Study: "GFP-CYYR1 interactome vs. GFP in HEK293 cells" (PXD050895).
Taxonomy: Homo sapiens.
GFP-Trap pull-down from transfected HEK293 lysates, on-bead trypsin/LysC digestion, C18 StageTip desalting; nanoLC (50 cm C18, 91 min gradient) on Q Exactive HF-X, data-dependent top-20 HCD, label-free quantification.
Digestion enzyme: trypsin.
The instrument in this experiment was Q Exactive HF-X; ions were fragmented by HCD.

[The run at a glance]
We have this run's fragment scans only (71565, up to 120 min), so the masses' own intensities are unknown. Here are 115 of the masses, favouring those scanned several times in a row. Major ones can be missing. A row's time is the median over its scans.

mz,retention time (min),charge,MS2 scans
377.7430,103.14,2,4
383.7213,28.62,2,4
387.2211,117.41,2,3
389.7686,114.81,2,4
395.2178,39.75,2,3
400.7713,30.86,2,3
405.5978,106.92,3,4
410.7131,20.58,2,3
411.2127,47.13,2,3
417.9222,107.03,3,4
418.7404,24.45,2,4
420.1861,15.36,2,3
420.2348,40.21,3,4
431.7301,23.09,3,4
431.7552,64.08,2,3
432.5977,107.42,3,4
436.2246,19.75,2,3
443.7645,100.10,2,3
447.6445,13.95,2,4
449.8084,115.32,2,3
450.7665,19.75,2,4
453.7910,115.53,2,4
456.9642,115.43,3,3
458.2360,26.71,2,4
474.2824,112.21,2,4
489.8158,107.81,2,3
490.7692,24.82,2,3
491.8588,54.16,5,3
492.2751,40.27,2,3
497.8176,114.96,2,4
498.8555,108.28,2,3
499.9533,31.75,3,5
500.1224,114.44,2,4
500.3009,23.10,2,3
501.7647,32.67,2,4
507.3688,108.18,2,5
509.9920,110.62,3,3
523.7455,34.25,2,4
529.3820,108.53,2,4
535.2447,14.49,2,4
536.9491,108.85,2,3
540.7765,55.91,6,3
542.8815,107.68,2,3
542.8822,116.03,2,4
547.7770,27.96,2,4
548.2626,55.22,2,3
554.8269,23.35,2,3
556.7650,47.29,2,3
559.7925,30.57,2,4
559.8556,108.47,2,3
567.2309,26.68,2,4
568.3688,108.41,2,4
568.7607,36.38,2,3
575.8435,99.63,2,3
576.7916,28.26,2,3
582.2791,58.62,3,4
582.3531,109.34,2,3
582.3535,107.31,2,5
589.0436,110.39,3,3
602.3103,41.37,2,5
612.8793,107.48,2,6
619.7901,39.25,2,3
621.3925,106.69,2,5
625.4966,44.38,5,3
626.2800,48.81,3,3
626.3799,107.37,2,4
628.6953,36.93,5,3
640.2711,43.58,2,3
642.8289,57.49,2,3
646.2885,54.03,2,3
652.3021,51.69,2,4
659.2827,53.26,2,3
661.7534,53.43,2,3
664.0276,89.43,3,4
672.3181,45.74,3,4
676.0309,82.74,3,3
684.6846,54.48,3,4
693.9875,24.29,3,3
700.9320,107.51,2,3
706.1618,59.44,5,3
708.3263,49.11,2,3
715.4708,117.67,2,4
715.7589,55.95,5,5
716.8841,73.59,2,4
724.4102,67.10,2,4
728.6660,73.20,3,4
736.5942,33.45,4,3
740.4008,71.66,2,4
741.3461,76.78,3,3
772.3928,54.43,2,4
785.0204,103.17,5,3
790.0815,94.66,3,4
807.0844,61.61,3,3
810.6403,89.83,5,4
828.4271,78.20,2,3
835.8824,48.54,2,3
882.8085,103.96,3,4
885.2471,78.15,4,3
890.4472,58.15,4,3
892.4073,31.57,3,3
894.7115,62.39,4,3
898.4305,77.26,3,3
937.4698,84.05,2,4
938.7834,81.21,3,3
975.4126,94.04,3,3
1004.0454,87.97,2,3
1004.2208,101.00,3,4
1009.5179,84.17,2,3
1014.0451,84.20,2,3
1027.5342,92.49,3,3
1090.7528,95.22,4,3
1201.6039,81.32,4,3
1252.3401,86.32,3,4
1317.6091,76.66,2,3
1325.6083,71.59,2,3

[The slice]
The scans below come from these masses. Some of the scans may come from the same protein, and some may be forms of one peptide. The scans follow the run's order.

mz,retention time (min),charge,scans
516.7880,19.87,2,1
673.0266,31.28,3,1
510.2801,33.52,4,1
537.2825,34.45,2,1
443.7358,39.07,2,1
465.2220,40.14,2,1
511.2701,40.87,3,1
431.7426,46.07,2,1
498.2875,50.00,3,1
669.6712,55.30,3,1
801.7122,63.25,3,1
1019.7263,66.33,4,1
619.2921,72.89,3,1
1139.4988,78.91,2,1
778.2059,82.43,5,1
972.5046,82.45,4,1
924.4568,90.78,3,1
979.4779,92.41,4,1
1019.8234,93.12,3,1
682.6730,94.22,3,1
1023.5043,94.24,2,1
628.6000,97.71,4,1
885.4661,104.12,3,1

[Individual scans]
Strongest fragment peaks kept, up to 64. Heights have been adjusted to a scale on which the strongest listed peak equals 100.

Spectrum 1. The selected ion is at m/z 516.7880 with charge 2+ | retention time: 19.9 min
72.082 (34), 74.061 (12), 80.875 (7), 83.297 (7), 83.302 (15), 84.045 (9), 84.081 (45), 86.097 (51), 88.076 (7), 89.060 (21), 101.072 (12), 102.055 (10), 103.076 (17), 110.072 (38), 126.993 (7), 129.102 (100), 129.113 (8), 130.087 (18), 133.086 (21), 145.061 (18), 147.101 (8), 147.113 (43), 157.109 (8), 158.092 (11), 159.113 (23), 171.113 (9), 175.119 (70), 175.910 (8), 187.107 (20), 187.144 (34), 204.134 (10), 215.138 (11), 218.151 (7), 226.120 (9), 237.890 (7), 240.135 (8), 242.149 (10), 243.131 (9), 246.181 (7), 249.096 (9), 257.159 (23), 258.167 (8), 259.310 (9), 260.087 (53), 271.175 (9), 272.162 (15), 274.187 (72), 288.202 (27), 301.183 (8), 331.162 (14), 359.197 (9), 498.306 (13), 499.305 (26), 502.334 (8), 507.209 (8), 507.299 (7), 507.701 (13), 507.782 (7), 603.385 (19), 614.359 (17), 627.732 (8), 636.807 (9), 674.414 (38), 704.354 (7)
Peptide matches:
* SGDVATGLKGK (0.99)
Ions assigned: 129.102 [y1-H2O], 260.087 [b3], 86.097 [Imm-L/I], 84.081 [Imm-K-NH3], 147.113 [y1], 674.414 [y7], 72.082 [Imm-V], 187.107 [y2-NH3], 603.385 [y6], 130.087 [y1-NH3], 145.061 [b2], 272.162 [int. VAT], 74.061 [Imm-T], 204.134 [y2], 502.334 [y5], 507.782 [p-H2O(2+)]

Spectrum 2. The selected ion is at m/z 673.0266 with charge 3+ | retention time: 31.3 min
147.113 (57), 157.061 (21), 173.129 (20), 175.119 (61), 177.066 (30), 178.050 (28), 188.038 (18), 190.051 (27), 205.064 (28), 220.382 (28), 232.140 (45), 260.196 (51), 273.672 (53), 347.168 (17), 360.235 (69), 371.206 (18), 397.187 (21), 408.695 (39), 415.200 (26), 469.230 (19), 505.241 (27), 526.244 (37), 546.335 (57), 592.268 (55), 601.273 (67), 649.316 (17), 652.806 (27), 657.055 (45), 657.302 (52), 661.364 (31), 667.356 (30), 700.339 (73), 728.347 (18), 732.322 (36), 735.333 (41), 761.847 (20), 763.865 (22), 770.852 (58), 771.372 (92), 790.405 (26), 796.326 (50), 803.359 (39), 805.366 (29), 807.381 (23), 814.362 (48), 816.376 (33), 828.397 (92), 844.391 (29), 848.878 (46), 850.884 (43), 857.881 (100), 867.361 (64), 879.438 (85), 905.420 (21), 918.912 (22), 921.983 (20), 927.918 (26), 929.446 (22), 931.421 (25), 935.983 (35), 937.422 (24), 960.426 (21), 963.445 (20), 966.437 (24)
Peptide matches: unknown

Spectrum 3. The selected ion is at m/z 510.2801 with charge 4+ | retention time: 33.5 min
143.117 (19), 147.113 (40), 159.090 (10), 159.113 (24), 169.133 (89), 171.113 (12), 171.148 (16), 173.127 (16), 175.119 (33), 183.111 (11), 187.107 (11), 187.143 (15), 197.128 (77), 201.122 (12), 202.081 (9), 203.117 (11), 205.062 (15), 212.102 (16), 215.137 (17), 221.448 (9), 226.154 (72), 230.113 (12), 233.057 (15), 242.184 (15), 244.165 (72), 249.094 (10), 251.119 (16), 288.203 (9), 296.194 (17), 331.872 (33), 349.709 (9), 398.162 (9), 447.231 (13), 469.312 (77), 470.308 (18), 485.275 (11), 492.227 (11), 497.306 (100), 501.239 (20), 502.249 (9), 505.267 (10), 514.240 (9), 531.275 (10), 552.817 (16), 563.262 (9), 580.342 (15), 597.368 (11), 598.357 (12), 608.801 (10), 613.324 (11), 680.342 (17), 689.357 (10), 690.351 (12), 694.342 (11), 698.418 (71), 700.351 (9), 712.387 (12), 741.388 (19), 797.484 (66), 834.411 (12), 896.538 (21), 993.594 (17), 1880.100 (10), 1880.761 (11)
Peptide matches:
* IKELNNTCEPVVTQPKPK (0.99)
Ions assigned: 497.306 [y9(2+)], 169.133 [int. PV-CO], 469.312 [y4], 197.128 [int. PV], 226.154 [y2-H2O], 244.165 [y2], 698.418 [y6], 797.484 [y7], 147.113 [y1], 331.872 [y9(3+)], 896.538 [y8], 993.594 [y9], 296.194 [int. PVV], 552.817 [y10-H2O(2+)], 212.102 [int. TQ-H2O], 173.127 [int. VT-CO], 233.057 [int. CE], 205.062 [int. TC], 242.184 [b2], 580.342 [b5-H2O], 201.122 [int. VT], 712.387 [b6], 230.113 [int. TQ], 598.357 [b5], 613.324 [y11(2+)], 183.111 [int. VT-H2O], 597.368 [y5], 563.262 [b10-NH3(2+)], 514.240 [b9-H2O(2+)], 349.709 [y6(2+)]

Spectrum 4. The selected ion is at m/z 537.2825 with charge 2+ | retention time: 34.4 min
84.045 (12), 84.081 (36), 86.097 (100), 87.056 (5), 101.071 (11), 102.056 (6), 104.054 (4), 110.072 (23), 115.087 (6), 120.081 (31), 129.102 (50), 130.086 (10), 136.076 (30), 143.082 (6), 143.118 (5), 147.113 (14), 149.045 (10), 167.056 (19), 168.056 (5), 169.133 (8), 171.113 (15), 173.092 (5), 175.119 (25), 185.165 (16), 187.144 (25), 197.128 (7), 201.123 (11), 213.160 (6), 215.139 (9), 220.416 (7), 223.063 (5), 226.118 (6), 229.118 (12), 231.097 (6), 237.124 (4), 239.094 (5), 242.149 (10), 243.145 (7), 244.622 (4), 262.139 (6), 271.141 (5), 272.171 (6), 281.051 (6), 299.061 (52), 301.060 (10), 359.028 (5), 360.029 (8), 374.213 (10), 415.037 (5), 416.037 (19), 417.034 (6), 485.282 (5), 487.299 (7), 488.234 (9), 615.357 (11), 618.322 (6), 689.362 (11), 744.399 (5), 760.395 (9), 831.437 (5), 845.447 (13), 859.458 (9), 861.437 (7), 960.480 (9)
Peptide matches:
* LDTEQLAQR (0.99)
Ions assigned: 86.097 [Imm-L/I], 175.119 [y1], 845.447 [y7], 229.118 [b2], 84.045 [Imm-E-H2O], 201.123 [a2], 101.071 [Imm-Q], 615.357 [y5], 374.213 [y3], 960.480 [y8], 487.299 [y4], 102.056 [Imm-E], 744.399 [y6]
Apparently also in the isolation window: LGAAAADAVTGR, 2+, precursor 536.79. Ions: 171.113 [b2], 242.149 [b3], 618.322 [y6], 689.362 [y7], 760.395 [y8]

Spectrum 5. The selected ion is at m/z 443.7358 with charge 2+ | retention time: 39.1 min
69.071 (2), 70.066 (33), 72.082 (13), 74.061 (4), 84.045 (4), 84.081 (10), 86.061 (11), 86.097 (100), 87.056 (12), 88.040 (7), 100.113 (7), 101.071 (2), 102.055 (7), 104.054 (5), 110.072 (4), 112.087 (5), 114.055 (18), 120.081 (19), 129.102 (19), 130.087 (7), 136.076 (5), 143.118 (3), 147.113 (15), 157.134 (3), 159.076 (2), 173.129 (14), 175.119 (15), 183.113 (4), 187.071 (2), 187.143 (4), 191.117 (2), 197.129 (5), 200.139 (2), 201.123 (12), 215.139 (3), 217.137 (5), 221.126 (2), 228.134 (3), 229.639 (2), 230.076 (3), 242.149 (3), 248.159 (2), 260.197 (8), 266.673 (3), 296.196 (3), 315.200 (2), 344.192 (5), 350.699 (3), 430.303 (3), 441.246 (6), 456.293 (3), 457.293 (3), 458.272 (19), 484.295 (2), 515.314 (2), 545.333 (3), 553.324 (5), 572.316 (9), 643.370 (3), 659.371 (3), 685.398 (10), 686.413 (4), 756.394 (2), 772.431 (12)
Peptide matches:
* [Acetyl]-ANNDAVLK (0.99)
Ions assigned: 86.097 [Imm-L/I], 129.102 [y1-H2O], 114.055 [b1], 147.113 [y1], 72.082 [Imm-V], 87.056 [Imm-N], 86.061 [a1], 84.081 [Imm-K-NH3], 260.197 [y2], 88.040 [Imm-D], 130.087 [y1-NH3], 545.333 [y5], 659.371 [y6], 430.303 [y4], 756.394 [y7-NH3]

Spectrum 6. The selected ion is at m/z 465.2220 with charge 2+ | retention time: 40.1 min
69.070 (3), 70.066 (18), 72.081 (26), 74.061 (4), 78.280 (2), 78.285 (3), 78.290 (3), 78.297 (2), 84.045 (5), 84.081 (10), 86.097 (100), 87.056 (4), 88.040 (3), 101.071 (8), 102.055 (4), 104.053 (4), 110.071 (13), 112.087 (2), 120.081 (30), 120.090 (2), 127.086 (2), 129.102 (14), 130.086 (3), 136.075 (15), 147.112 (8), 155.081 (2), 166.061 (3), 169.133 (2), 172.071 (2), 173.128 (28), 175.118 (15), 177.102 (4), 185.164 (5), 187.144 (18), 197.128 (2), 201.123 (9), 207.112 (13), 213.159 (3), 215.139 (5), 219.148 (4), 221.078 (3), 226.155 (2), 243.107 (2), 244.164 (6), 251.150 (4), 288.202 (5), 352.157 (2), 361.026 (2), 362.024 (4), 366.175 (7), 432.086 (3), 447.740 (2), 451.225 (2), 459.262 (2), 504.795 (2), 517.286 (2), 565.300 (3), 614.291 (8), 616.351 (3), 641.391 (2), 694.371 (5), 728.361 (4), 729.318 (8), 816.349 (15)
Peptide matches:
* ISDYFER (0.99)
Ions assigned: 86.097 [Imm-L/I], 120.081 [Imm-F], 173.128 [a2], 136.075 [Imm-Y], 816.349 [y6], 175.118 [y1], 201.123 [b2], 614.291 [y4], 729.318 [y5], 84.045 [Imm-E-H2O], 102.055 [Imm-E], 88.040 [Imm-D], 112.087 [Imm-R-NH3], 451.225 [y3]

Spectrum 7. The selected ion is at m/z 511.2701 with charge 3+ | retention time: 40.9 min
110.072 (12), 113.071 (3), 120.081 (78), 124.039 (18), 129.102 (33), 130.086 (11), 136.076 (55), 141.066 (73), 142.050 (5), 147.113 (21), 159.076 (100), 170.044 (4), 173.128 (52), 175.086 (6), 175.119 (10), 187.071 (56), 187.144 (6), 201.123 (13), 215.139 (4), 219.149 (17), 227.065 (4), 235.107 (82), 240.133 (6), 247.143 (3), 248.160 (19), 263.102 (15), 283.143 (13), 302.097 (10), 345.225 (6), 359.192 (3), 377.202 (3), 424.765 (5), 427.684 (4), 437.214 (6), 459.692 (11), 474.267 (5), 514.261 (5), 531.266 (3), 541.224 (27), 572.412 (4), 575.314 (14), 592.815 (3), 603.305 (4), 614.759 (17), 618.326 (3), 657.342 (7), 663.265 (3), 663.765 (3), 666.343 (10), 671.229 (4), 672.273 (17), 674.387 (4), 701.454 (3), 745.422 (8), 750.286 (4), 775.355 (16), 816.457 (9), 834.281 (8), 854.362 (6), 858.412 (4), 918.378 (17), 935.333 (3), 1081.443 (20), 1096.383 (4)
Peptide matches:
* SLEEEKAAVTEAVR (0.90)
Ions assigned: 173.128 [a2], 575.314 [y5], 201.123 [b2], 666.343 [y12(2+)], 175.119 [y1], 816.457 [y8], 745.422 [y7], 657.342 [y12-H2O(2+)], 345.225 [y3], 474.267 [y4], 674.387 [y6], 858.412 [b8], 592.815 [y11-H2O(2+)]

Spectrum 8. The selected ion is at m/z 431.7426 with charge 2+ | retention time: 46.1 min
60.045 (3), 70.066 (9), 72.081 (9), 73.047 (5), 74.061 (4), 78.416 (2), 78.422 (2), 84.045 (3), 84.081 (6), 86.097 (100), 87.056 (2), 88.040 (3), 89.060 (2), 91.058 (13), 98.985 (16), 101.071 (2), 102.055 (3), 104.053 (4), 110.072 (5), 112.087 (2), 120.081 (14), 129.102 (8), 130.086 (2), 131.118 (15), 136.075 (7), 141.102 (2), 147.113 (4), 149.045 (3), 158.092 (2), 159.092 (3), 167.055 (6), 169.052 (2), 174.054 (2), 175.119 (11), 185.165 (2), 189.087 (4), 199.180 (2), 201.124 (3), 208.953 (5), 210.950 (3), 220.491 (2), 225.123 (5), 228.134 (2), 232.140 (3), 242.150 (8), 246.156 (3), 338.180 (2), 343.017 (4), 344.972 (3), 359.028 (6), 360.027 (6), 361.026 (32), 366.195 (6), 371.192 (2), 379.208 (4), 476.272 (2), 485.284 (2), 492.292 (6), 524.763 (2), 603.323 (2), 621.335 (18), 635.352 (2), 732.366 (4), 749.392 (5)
Peptide matches:
* LQELFGR (0.99)
Ions assigned: 86.097 [Imm-L/I], 621.335 [y5], 120.081 [Imm-F], 175.119 [y1], 242.150 [b2], 366.195 [y6-H2O(2+)], 492.292 [y4], 225.123 [b2-NH3], 749.392 [y6], 379.208 [y3], 732.366 [y6-NH3], 232.140 [y2], 84.045 [Imm-E-H2O], 102.055 [Imm-E], 158.092 [y1-NH3], 112.087 [Imm-R-NH3], 101.071 [Imm-Q], 603.323 [y5-H2O], 371.192 [b3]

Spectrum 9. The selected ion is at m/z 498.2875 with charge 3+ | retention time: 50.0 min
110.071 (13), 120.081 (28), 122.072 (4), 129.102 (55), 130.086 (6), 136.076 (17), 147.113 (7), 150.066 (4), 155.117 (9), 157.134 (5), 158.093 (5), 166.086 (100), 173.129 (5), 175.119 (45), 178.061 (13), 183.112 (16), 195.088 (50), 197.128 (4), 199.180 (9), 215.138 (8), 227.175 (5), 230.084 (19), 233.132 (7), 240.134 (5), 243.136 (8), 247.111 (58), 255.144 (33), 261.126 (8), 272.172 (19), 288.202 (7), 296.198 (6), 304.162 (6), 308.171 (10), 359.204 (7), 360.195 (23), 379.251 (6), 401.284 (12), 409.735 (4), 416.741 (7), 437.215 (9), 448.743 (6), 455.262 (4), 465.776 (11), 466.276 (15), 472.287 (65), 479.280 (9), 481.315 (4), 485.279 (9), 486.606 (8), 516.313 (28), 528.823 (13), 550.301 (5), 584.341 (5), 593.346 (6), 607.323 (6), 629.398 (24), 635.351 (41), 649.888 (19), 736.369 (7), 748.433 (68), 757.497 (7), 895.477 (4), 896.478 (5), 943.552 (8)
Peptide matches:
* GHLEIGEKLDIIR (0.99)
Ions assigned: 472.287 [y8(2+)], 195.088 [b2], 175.119 [y1], 516.313 [y4], 629.398 [y5], 649.888 [y11(2+)], 110.071 [Imm-H], 528.823 [y9(2+)], 401.284 [y3], 308.171 [b3], 479.280 [y12(3+)], 437.215 [b4], 943.552 [y8], 736.369 [b7], 757.497 [y6], 288.202 [y2], 593.346 [y10(2+)], 607.323 [b6], 304.162 [b6(2+)], 379.251 [y6(2+)], 550.301 [b5], 158.093 [y1-NH3], 584.341 [y10-H2O(2+)]

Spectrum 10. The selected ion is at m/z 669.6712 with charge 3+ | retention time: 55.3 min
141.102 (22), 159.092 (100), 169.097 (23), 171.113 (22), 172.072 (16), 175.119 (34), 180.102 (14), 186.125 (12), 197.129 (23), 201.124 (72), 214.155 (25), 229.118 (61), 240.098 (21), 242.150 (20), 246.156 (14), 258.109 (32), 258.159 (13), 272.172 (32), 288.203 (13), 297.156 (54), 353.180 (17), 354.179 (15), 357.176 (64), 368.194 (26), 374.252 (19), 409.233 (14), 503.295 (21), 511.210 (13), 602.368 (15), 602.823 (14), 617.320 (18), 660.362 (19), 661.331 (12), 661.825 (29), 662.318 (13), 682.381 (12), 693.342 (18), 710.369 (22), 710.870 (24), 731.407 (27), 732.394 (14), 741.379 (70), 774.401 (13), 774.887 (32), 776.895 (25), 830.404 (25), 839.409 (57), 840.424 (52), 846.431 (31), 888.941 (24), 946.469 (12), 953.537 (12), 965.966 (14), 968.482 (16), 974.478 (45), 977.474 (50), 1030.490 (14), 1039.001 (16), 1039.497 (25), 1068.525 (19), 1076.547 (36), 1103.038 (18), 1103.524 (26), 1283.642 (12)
Peptide matches:
* SAPAQAPTSGADLSAHLWAR (0.90)
Ions assigned: 159.092 [Imm-W], 741.379 [y14(2+)], 175.119 [y1], 776.895 [y15(2+)], 246.156 [y2], 682.381 [y5], 1283.642 [y12], 953.537 [y8]

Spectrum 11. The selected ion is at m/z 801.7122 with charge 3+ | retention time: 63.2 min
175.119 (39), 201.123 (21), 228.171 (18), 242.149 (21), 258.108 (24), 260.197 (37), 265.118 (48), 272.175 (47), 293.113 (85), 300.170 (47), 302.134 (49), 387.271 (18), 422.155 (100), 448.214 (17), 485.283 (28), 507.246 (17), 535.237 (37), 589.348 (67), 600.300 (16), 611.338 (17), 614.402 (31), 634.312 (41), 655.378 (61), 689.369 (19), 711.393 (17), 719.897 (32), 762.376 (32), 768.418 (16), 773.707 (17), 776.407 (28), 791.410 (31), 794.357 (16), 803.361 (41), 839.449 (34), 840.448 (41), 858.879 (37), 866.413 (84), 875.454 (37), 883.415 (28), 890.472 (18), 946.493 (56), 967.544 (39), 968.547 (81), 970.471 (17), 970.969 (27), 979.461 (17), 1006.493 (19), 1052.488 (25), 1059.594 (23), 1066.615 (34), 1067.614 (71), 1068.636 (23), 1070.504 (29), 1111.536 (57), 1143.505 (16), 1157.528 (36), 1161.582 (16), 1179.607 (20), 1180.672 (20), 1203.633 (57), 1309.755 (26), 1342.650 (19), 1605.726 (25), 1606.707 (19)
Peptide matches:
* IWEQIQPDLHTNDECVATYK (0.60)
Ions assigned: 272.175 [a2], 300.170 [b2], 803.361 [y14(2+)], 858.879 [y15-NH3(2+)], 1605.726 [y14], 1052.488 [y18(2+)], 979.461 [y17-NH3(2+)], 794.357 [y14-H2O(2+)], 1143.505 [y10]
Apparently also in the isolation window: YEEIVKEVSTYIK, 2+, precursor 800.93. Ions: 260.197 [y2], 293.113 [b2], 422.155 [b3], 535.237 [b4], 611.338 [y5], 634.312 [b5], 839.449 [y7], 967.544 [y8], 1066.615 [y9]

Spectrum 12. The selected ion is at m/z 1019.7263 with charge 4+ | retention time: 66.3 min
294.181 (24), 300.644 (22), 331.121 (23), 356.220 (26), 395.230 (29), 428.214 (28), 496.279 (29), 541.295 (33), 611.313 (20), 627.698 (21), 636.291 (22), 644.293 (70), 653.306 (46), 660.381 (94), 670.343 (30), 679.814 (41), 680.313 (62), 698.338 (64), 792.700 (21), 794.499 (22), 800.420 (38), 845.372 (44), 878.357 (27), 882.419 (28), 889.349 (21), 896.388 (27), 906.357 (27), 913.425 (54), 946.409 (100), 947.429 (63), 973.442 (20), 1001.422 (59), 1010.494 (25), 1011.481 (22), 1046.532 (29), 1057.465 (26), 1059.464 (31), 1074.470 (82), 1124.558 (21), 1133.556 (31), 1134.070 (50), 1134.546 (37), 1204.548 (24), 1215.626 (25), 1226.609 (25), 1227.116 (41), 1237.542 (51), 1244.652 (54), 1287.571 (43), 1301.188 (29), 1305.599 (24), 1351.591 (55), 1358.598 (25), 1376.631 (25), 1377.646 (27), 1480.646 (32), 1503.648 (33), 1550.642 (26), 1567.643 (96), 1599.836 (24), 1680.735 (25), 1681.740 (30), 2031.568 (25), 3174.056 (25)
Peptide matches:
* SMDKEATDSETNSEVSVSSSYLEPLDLTHIHFNQHK (0.60)
Ions assigned: 1287.571 [b24(2+)], 1227.116 [y21(2+) isotope], 800.420 [y13(2+)], 1133.556 [y19(2+)], 1046.532 [y17(2+)], 878.357 [b8], 1226.609 [y21(2+)], 1599.836 [y13], 1124.558 [y19-H2O(2+)]

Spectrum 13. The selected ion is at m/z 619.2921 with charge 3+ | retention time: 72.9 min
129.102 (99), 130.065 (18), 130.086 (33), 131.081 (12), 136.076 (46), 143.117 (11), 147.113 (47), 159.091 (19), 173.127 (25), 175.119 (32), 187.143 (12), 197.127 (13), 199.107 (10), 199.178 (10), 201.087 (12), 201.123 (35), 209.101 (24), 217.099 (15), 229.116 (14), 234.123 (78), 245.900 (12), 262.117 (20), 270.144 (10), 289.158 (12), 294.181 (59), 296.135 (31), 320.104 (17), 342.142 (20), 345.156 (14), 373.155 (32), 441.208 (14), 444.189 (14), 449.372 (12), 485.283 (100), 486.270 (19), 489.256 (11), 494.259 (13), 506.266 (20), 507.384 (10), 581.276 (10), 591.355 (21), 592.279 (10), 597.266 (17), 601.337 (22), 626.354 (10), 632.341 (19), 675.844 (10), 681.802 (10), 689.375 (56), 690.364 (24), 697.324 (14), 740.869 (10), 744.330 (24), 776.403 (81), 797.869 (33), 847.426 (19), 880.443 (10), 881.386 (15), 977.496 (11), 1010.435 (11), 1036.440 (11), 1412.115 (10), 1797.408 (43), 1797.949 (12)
Peptide matches:
* NFDEKLVEHFCAEFK (0.99)
Ions assigned: 129.102 [y1-H2O], 234.123 [a2], 294.181 [y2], 147.113 [y1], 797.869 [y13(2+)], 130.086 [y1-NH3], 744.330 [y6], 262.117 [b2], 597.266 [y5], 881.386 [y7], 441.208 [y7(2+)], 494.259 [y4], 1010.435 [y8], 681.802 [b11(2+)], 581.276 [y14(3+)], 675.844 [y11(2+)]

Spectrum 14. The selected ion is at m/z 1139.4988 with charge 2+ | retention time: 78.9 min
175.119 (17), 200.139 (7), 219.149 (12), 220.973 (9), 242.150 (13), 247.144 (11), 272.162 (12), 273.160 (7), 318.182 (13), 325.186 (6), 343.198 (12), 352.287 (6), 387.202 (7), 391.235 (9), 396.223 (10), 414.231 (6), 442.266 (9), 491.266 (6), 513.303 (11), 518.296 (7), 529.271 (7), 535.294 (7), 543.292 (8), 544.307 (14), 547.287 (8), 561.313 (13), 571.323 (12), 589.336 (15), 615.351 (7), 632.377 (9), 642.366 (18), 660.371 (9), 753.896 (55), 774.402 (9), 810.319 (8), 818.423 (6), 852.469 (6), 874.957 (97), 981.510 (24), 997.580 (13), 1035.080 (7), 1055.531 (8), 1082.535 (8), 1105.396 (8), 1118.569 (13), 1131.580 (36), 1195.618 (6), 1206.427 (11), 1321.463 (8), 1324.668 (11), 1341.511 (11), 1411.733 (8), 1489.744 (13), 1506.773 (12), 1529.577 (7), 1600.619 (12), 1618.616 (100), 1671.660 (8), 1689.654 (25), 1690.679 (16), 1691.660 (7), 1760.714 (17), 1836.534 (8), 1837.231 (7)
Peptide matches:
* VFTGLAAPSLDTT[Dehydrated]GCCNHVDGM[Oxidation]A (0.20)
* VFTGLAAPSLDTTGCCNHVD[Dehydrated]GM[Oxidation]A (0.15)
Too few site-determining ions to place the modification firmly.
Ions assigned, assuming the first: 1618.616 [y16], 1689.654 [y17], 642.366 [b7-H2O], 1760.714 [y18], 589.336 [b6], 242.150 [int. GLA], 1600.619 [y16-H2O], 219.149 [a2], 343.198 [int. TGLA], 571.323 [b6-H2O], 272.162 [int. TGL], 247.144 [b2], 1206.427 [y12], 632.377 [a7], 660.371 [b7], 1105.396 [y11], 1671.660 [y17-H2O], 1321.463 [y13], 387.202 [b4-H2O], 518.296 [b5]

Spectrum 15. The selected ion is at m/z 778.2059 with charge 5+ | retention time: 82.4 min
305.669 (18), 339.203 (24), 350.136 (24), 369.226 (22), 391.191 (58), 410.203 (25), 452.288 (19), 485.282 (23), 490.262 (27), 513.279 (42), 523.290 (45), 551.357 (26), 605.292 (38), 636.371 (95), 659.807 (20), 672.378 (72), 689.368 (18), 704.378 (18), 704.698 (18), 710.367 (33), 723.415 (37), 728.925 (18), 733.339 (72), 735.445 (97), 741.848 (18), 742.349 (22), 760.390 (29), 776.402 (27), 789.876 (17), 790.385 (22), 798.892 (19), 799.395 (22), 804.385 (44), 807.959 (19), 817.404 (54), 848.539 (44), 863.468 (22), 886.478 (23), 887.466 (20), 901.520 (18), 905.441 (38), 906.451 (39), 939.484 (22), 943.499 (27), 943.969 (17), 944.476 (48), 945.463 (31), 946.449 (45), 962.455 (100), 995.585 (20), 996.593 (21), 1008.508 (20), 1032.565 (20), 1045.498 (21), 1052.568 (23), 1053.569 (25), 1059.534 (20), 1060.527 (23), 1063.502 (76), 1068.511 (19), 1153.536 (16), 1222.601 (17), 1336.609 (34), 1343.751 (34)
Peptide matches:
* RVEQPLYGLDGSAAKEATEEQSALPTLMSVMLAKPR (0.90)
Ions assigned: 672.378 [y12(2+)], 944.476 [y27(3+)], 513.279 [b4], 723.415 [b6], 1343.751 [y12], 943.499 [b8], 339.203 [int. QPL], 485.282 [a4], 886.478 [b7], 863.468 [y16-NH3(2+)], 1008.508 [b19(2+)], 1032.565 [y9], 807.959 [y15(2+)], 901.520 [y8], 728.925 [y13(2+)], 305.669 [b5(2+)], 943.969 [b18(2+)]
Apparently also in the isolation window: PSPQLLVLFGSQTGTAQDVSER, 3+, precursor 777.40. Ions: 391.191 [y3], 410.203 [b4], 490.262 [y4], 523.290 [b5], 605.292 [y5], 636.371 [b6], 804.385 [y7], 962.455 [y9], 995.585 [b9], 1063.502 [y10]

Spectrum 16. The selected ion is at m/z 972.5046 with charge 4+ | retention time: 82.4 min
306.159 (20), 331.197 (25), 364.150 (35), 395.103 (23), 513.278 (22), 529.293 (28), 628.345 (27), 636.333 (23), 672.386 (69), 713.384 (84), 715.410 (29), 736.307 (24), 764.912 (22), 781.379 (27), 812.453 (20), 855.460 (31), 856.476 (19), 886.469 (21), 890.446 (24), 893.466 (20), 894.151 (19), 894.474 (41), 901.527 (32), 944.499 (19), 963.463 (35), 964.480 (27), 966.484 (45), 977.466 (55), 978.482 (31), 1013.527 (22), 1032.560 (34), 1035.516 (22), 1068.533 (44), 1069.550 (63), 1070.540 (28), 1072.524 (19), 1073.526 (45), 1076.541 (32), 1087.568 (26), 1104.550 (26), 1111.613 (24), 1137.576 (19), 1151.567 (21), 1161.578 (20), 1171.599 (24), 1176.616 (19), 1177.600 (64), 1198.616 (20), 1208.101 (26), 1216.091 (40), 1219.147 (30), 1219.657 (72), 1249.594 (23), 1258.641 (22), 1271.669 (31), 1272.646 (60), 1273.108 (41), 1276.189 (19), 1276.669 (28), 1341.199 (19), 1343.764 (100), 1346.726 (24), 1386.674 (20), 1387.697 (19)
Same neutral mass as scan 15, in a different charge state and at about the same time. The peaks in common include that scan's b4, b7, y8, y9, y12 and y12(2+).
Peptide matches:
* RVEQPLYGLDGSAAKEATEEQSALPTLMSVMLAKPR (0.90)
Ions assigned: 1343.764 [y12], 672.386 [y12(2+)], 1272.646 [b24(2+)], 1216.091 [b23(2+)], 1032.560 [y9], 901.527 [y8], 529.293 [b15(3+)], 1171.599 [b10], 513.278 [b4], 886.469 [b7], 1386.674 [b13], 893.466 [b17(2+)], 944.499 [y27(3+)]

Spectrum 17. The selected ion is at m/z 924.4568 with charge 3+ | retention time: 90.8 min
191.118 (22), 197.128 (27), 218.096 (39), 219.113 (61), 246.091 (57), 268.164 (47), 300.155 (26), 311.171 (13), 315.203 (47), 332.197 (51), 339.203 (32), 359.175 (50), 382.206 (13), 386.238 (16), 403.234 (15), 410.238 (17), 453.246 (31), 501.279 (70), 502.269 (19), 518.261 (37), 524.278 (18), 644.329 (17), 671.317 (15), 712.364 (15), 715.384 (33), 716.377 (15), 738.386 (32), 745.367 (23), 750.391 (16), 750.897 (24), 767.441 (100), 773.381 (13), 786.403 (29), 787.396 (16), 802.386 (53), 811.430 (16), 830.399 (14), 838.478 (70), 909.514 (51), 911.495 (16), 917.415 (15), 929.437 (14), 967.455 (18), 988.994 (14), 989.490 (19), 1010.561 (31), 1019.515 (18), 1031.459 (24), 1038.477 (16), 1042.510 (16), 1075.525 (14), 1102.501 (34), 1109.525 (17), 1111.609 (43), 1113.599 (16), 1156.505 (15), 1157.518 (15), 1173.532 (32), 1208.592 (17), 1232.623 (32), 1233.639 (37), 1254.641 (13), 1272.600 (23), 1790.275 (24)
Peptide matches:
* NMITGTAPLDGCILVVAANDGPM[Oxidation]PQTR (0.90)
Ions assigned: 501.279 [y4], 246.091 [b2], 802.386 [y7], 359.175 [b3], 218.096 [a2], 1102.501 [y10], 1173.532 [y11], 738.386 [y7-CH4SO], 1031.459 [y9], 1272.600 [y12], 745.367 [y6], 967.455 [y9-CH4SO], 1157.518 [b12-H2O isotope], 917.415 [y8], 1156.505 [b12-H2O], 671.317 [b7-H2O], 1254.641 [y25-H2O(2+)]

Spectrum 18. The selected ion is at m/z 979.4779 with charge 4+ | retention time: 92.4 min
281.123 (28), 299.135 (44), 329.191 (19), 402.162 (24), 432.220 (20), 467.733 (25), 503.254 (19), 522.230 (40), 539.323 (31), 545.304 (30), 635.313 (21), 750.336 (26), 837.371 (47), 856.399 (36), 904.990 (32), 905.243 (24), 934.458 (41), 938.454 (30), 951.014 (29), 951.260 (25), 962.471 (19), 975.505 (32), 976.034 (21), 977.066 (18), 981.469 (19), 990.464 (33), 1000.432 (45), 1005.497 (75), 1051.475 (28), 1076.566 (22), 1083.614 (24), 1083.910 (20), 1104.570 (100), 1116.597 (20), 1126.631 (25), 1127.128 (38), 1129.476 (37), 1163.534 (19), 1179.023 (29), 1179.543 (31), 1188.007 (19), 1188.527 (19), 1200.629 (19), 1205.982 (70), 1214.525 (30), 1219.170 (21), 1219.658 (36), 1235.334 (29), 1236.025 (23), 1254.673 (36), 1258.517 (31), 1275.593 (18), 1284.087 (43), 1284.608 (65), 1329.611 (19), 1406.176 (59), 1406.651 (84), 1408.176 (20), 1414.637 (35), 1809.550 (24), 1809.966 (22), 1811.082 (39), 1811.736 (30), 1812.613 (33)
Peptide matches:
* VREFSVTDAVPFPISLIWNHDSEDTEGVHEVFSR (0.60)
Ions assigned: 1104.570 [b10], 1005.497 [b9], 1406.176 [y24(2+)], 1284.087 [y22(2+)], 934.458 [b8], 856.399 [y22(3+)], 1179.023 [y20(2+)], 467.733 [b8(2+)], 1076.566 [a10], 503.254 [b9(2+)], 1275.593 [y11]

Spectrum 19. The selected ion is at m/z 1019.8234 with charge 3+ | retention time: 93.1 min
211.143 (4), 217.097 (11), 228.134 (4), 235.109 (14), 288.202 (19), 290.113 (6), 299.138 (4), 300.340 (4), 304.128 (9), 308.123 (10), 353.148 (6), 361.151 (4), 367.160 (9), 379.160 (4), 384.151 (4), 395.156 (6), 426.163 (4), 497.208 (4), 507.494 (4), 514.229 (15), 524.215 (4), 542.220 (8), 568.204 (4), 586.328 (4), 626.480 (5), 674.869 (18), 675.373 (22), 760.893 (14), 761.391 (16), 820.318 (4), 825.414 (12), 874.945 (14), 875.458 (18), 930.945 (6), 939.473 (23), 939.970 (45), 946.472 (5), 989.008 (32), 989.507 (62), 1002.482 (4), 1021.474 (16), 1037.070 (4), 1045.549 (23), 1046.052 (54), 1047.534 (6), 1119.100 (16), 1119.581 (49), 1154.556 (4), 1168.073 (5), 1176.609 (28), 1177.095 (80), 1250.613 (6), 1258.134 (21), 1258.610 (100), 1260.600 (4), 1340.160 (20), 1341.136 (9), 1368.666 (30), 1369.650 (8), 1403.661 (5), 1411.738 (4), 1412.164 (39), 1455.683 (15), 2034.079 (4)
Peptide matches:
* FSSGYYDFLVEVEGDN[Deamidated]RYIANTVELR (0.35)
* FSSGYYDFLVEVEGDNRYIAN[Deamidated]TVELR (0.35)
Too few site-determining ions to place the modification firmly.
Ions assigned, assuming the first: 1258.610 [y21(2+)], 1177.095 [y20(2+)], 989.507 [y17(2+)], 1046.052 [y18(2+)], 1119.581 [y19(2+)], 939.970 [y16(2+)], 1412.164 [y24(2+)], 1368.666 [y23(2+)], 675.373 [y11(2+)], 1340.160 [y22(2+)], 288.202 [y2], 875.458 [y15(2+)], 761.391 [y13(2+)], 1455.683 [y25(2+)], 514.229 [a5], 235.109 [b2], 217.097 [b2-H2O], 304.128 [b3-H2O], 542.220 [b5], 930.945 [y16-H2O(2+)], 395.156 [int. SSGY], 1403.661 [y24-NH3(2+)], 1168.073 [y20-H2O(2+)], 820.318 [b7], 379.160 [b4], 524.215 [b5-H2O], 361.151 [b4-H2O]

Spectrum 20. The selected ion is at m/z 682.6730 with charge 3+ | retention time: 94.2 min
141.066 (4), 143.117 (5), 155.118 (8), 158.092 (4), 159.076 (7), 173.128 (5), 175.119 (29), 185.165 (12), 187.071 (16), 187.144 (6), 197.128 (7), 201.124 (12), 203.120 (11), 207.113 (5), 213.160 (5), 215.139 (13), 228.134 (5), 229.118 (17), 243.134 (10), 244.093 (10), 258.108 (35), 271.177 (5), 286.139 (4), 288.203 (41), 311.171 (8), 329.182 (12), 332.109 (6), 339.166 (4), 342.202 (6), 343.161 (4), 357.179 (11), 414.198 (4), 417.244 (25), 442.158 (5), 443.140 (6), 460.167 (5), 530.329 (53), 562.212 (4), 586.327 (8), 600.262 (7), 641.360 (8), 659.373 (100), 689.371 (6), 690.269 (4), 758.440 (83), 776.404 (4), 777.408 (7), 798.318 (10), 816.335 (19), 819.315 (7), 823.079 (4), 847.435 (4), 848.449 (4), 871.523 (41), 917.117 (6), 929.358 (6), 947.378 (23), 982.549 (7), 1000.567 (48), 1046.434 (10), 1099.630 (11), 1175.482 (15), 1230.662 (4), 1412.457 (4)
Peptide matches:
* ADAVQDSEMVELVELEIR (0.99)
Ions assigned: 659.373 [y5], 758.440 [y6], 530.329 [y4], 1000.567 [y8], 288.203 [y2], 871.523 [y7], 258.108 [b3], 175.119 [y1], 417.244 [y3], 947.378 [b9], 816.335 [b8], 229.118 [int. VE], 187.071 [b2], 1175.482 [b11], 215.139 [int. EL-CO], 329.182 [a4], 201.124 [int. VE-CO], 185.165 [int. LV-CO], 357.179 [b4], 1099.630 [y9], 244.093 [int. QD], 798.318 [b8-H2O], 243.134 [int. EL], 641.360 [y5-H2O], 159.076 [a2], 600.262 [b6], 982.549 [y8-H2O], 929.358 [b9-H2O], 342.202 [int. VEL], 332.109 [int. DSE], 271.177 [y2-NH3], 228.134 [int. VQ], 213.160 [int. LV], 460.167 [int. QDSE], 286.139 [int. DAV], 158.092 [y1-NH3], 343.161 [int. VQD], 339.166 [b4-H2O], 414.198 [int. DAVQ]

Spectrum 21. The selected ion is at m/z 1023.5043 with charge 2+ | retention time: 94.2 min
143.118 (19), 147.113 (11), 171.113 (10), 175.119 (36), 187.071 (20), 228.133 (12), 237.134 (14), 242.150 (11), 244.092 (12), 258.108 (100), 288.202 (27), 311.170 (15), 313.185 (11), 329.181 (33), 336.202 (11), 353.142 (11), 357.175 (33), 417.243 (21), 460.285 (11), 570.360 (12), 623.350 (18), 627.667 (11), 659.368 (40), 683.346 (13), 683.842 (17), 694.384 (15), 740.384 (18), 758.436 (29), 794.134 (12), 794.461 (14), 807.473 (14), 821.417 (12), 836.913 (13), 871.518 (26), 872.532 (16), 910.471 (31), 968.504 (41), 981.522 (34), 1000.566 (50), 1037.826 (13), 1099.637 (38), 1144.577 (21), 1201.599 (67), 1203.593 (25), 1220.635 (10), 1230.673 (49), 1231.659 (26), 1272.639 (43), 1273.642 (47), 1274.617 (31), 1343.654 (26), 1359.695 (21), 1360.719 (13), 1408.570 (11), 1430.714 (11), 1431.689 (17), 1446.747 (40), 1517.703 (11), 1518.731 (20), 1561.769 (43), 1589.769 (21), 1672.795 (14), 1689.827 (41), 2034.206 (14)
Same neutral mass as scan 20, at another charge and at about the same time. Recurring here: scan 20's y1, y2, y3, y5, y6, y7, y8 and y9.
Peptide matches:
* ADAVQDSEMVELVELEIR (0.99)
Ions assigned: 258.108 [b3], 1000.566 [y8], 1230.673 [y10], 1561.769 [y13], 1689.827 [y14], 659.368 [y5], 1446.747 [y12], 1099.637 [y9], 175.119 [y1], 329.181 [a4], 357.175 [b4], 758.436 [y6], 288.202 [y2], 871.518 [y7], 1359.695 [y11], 417.243 [y3], 187.071 [b2], 143.118 [int. AV-CO], 1672.795 [y14-NH3], 836.913 [y14-NH3(2+)], 228.133 [int. VQ], 244.092 [int. QD], 171.113 [int. AV]
Apparently also in the isolation window: VHVASVNNFPTAAGLASSAAGYACLAYTLAR, 3+, precursor 1022.85. Ions: 237.134 [b2], 336.202 [b3], 460.285 [y4], 623.350 [y5], 694.384 [y6], 807.473 [y7], 821.417 [b8], 910.471 [y8], 1144.577 [y10], 1201.599 [y11], 1272.639 [y12]

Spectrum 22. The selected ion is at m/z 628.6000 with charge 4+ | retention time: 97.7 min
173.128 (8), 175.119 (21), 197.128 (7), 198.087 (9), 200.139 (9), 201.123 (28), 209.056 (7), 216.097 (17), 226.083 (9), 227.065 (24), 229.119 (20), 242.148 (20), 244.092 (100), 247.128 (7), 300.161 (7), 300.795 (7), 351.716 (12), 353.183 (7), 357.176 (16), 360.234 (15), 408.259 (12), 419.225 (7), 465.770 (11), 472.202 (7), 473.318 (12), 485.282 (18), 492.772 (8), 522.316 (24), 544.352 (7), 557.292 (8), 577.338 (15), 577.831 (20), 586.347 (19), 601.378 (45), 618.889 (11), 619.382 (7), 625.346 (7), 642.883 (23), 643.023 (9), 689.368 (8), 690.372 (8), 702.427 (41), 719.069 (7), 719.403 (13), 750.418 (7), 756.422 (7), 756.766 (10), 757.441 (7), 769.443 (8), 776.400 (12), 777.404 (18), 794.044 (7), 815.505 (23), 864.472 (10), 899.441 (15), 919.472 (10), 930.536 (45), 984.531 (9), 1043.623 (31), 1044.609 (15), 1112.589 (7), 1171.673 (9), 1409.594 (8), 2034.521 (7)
Peptide matches:
* DQLDIAKDISQLQIDLTGALGKR (0.99)
Ions assigned: 244.092 [b2], 930.536 [y9], 601.378 [y6], 702.427 [y7], 1043.623 [y10], 201.123 [int. IS], 522.316 [y10(2+)], 227.065 [b2-NH3], 815.505 [y8], 642.883 [y12(2+)], 175.119 [y1], 242.148 [int. QL], 577.831 [y11-NH3(2+)], 229.119 [int. LD], 586.347 [y11(2+)], 216.097 [a2], 357.176 [b3], 899.441 [b8], 577.338 [y11-H2O(2+)], 360.234 [y3], 719.403 [y20(3+) isotope], 351.716 [y7(2+)], 408.259 [y8(2+)], 473.318 [y4], 465.770 [y9(2+)], 864.472 [y16(2+)], 756.766 [y21(3+)], 226.083 [b2-H2O], 1171.673 [y11], 200.139 [int. AK], 984.531 [b18(2+)], 173.128 [int. IS-CO], 544.352 [y5], 472.202 [b4], 719.069 [y20(3+)], 750.418 [y14(2+)]

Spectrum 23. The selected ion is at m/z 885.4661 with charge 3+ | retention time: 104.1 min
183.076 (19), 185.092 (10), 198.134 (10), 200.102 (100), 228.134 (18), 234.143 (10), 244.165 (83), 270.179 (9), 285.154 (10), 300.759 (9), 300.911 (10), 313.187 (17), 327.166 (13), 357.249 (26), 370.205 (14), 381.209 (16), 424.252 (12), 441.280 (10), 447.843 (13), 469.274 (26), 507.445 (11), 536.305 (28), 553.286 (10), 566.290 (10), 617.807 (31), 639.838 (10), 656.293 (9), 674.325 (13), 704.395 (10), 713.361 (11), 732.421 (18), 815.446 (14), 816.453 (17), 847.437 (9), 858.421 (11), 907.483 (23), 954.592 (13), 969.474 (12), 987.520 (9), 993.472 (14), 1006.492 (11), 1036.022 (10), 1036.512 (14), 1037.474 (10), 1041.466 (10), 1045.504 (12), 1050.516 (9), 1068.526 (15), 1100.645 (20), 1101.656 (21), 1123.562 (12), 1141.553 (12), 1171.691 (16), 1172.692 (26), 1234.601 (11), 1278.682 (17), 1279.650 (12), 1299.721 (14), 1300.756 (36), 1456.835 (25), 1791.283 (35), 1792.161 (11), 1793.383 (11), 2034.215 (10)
Peptide matches:
* NNPVHTLTEVELLAFTSCLLSQPK (0.60)
Ions assigned: 244.165 [y2], 617.807 [b11(2+)], 1123.562 [y10], 1006.492 [b9], 1234.601 [b11], 553.286 [b10(2+)], 987.520 [y18-H2O(2+)]

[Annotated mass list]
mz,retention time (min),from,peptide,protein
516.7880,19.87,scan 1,SGDVATGLKGK,TTC27
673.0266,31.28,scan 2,no label,-
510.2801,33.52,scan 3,IKELNNTCEPVVTQPKPK,HSPH1
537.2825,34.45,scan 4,LDTEQLAQR,TLK2
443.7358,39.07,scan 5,[Acetyl]-ANNDAVLK,AIMP1
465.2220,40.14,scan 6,ISDYFER,a variant or close relative of TLK2
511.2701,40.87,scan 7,SLEEEKAAVTEAVR,SARS2
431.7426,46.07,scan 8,LQELFGR,TTC27
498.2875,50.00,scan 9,GHLEIGEKLDIIR,SARS2
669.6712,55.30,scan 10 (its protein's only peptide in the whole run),SAPAQAPTSGADLSAHLWAR,NT5DC2 (rests on one peptide)
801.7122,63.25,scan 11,IWEQIQPDLHTNDECVATYK (uncertain),"AIMP1, if the peptide is right"
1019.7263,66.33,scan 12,SMDKEATDSETNSEVSVSSSYLEPLDLTHIHFNQHK (uncertain),"WDCP, if the peptide is right"
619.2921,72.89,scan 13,NFDEKLVEHFCAEFK,HSPH1
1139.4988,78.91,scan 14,VFTGLAAPSLDTT[Dehydrated]GCCNHVDGM[Oxidation]A (only a guess),"WDCP, if the peptide is right"
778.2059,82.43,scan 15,RVEQPLYGLDGSAAKEATEEQSALPTLMSVMLAKPR,TLK2
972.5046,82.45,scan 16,RVEQPLYGLDGSAAKEATEEQSALPTLMSVMLAKPR,TLK2
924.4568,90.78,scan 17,NMITGTAPLDGCILVVAANDGPM[Oxidation]PQTR,TUFM
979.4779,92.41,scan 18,VREFSVTDAVPFPISLIWNHDSEDTEGVHEVFSR (uncertain),"HSPH1, if the peptide is right"
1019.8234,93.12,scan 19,FSSGYYDFLVEVEGDN[Deamidated]RYIANTVELR (only a guess),"RPN2, if the peptide is right"
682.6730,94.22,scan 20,ADAVQDSEMVELVELEIR,TUFM
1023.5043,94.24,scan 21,ADAVQDSEMVELVELEIR,TUFM
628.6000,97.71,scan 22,DQLDIAKDISQLQIDLTGALGKR,TTC27
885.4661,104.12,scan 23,NNPVHTLTEVELLAFTSCLLSQPK (uncertain),"TTC27, if the peptide is right"

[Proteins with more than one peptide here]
- Scans 1, 8 and 22: 3 peptides of Tetratricopeptide repeat protein 27 (TTC27, Q6P3X3). These scans cover residues 252-274 and 683-700 of its 843 residues. Scan 23 may belong here too.
- Scans 3 and 13: 2 peptides of Heat shock protein 105 kDa (HSPH1, Q92598). These scans cover residues 235-249 and 789-806 of its 858 residues. Scan 18 may belong here too.
- Scans 4, 6, 15 and 16: 3 peptides of Serine/threonine-protein kinase tousled-like 2 (TLK2, Q86UE8) or of its close relatives.
- Scans 7 and 9: 2 peptides of Serine--tRNA ligase, mitochondrial (SARS2, Q9NP81). These scans cover residues 105-118 and 204-216 of its 518 residues.
- Scans 17, 20 and 21: 2 peptides of Elongation factor Tu, mitochondrial (TUFM, P49411). These scans cover residues 139-165 and 186-203 of its 455 residues.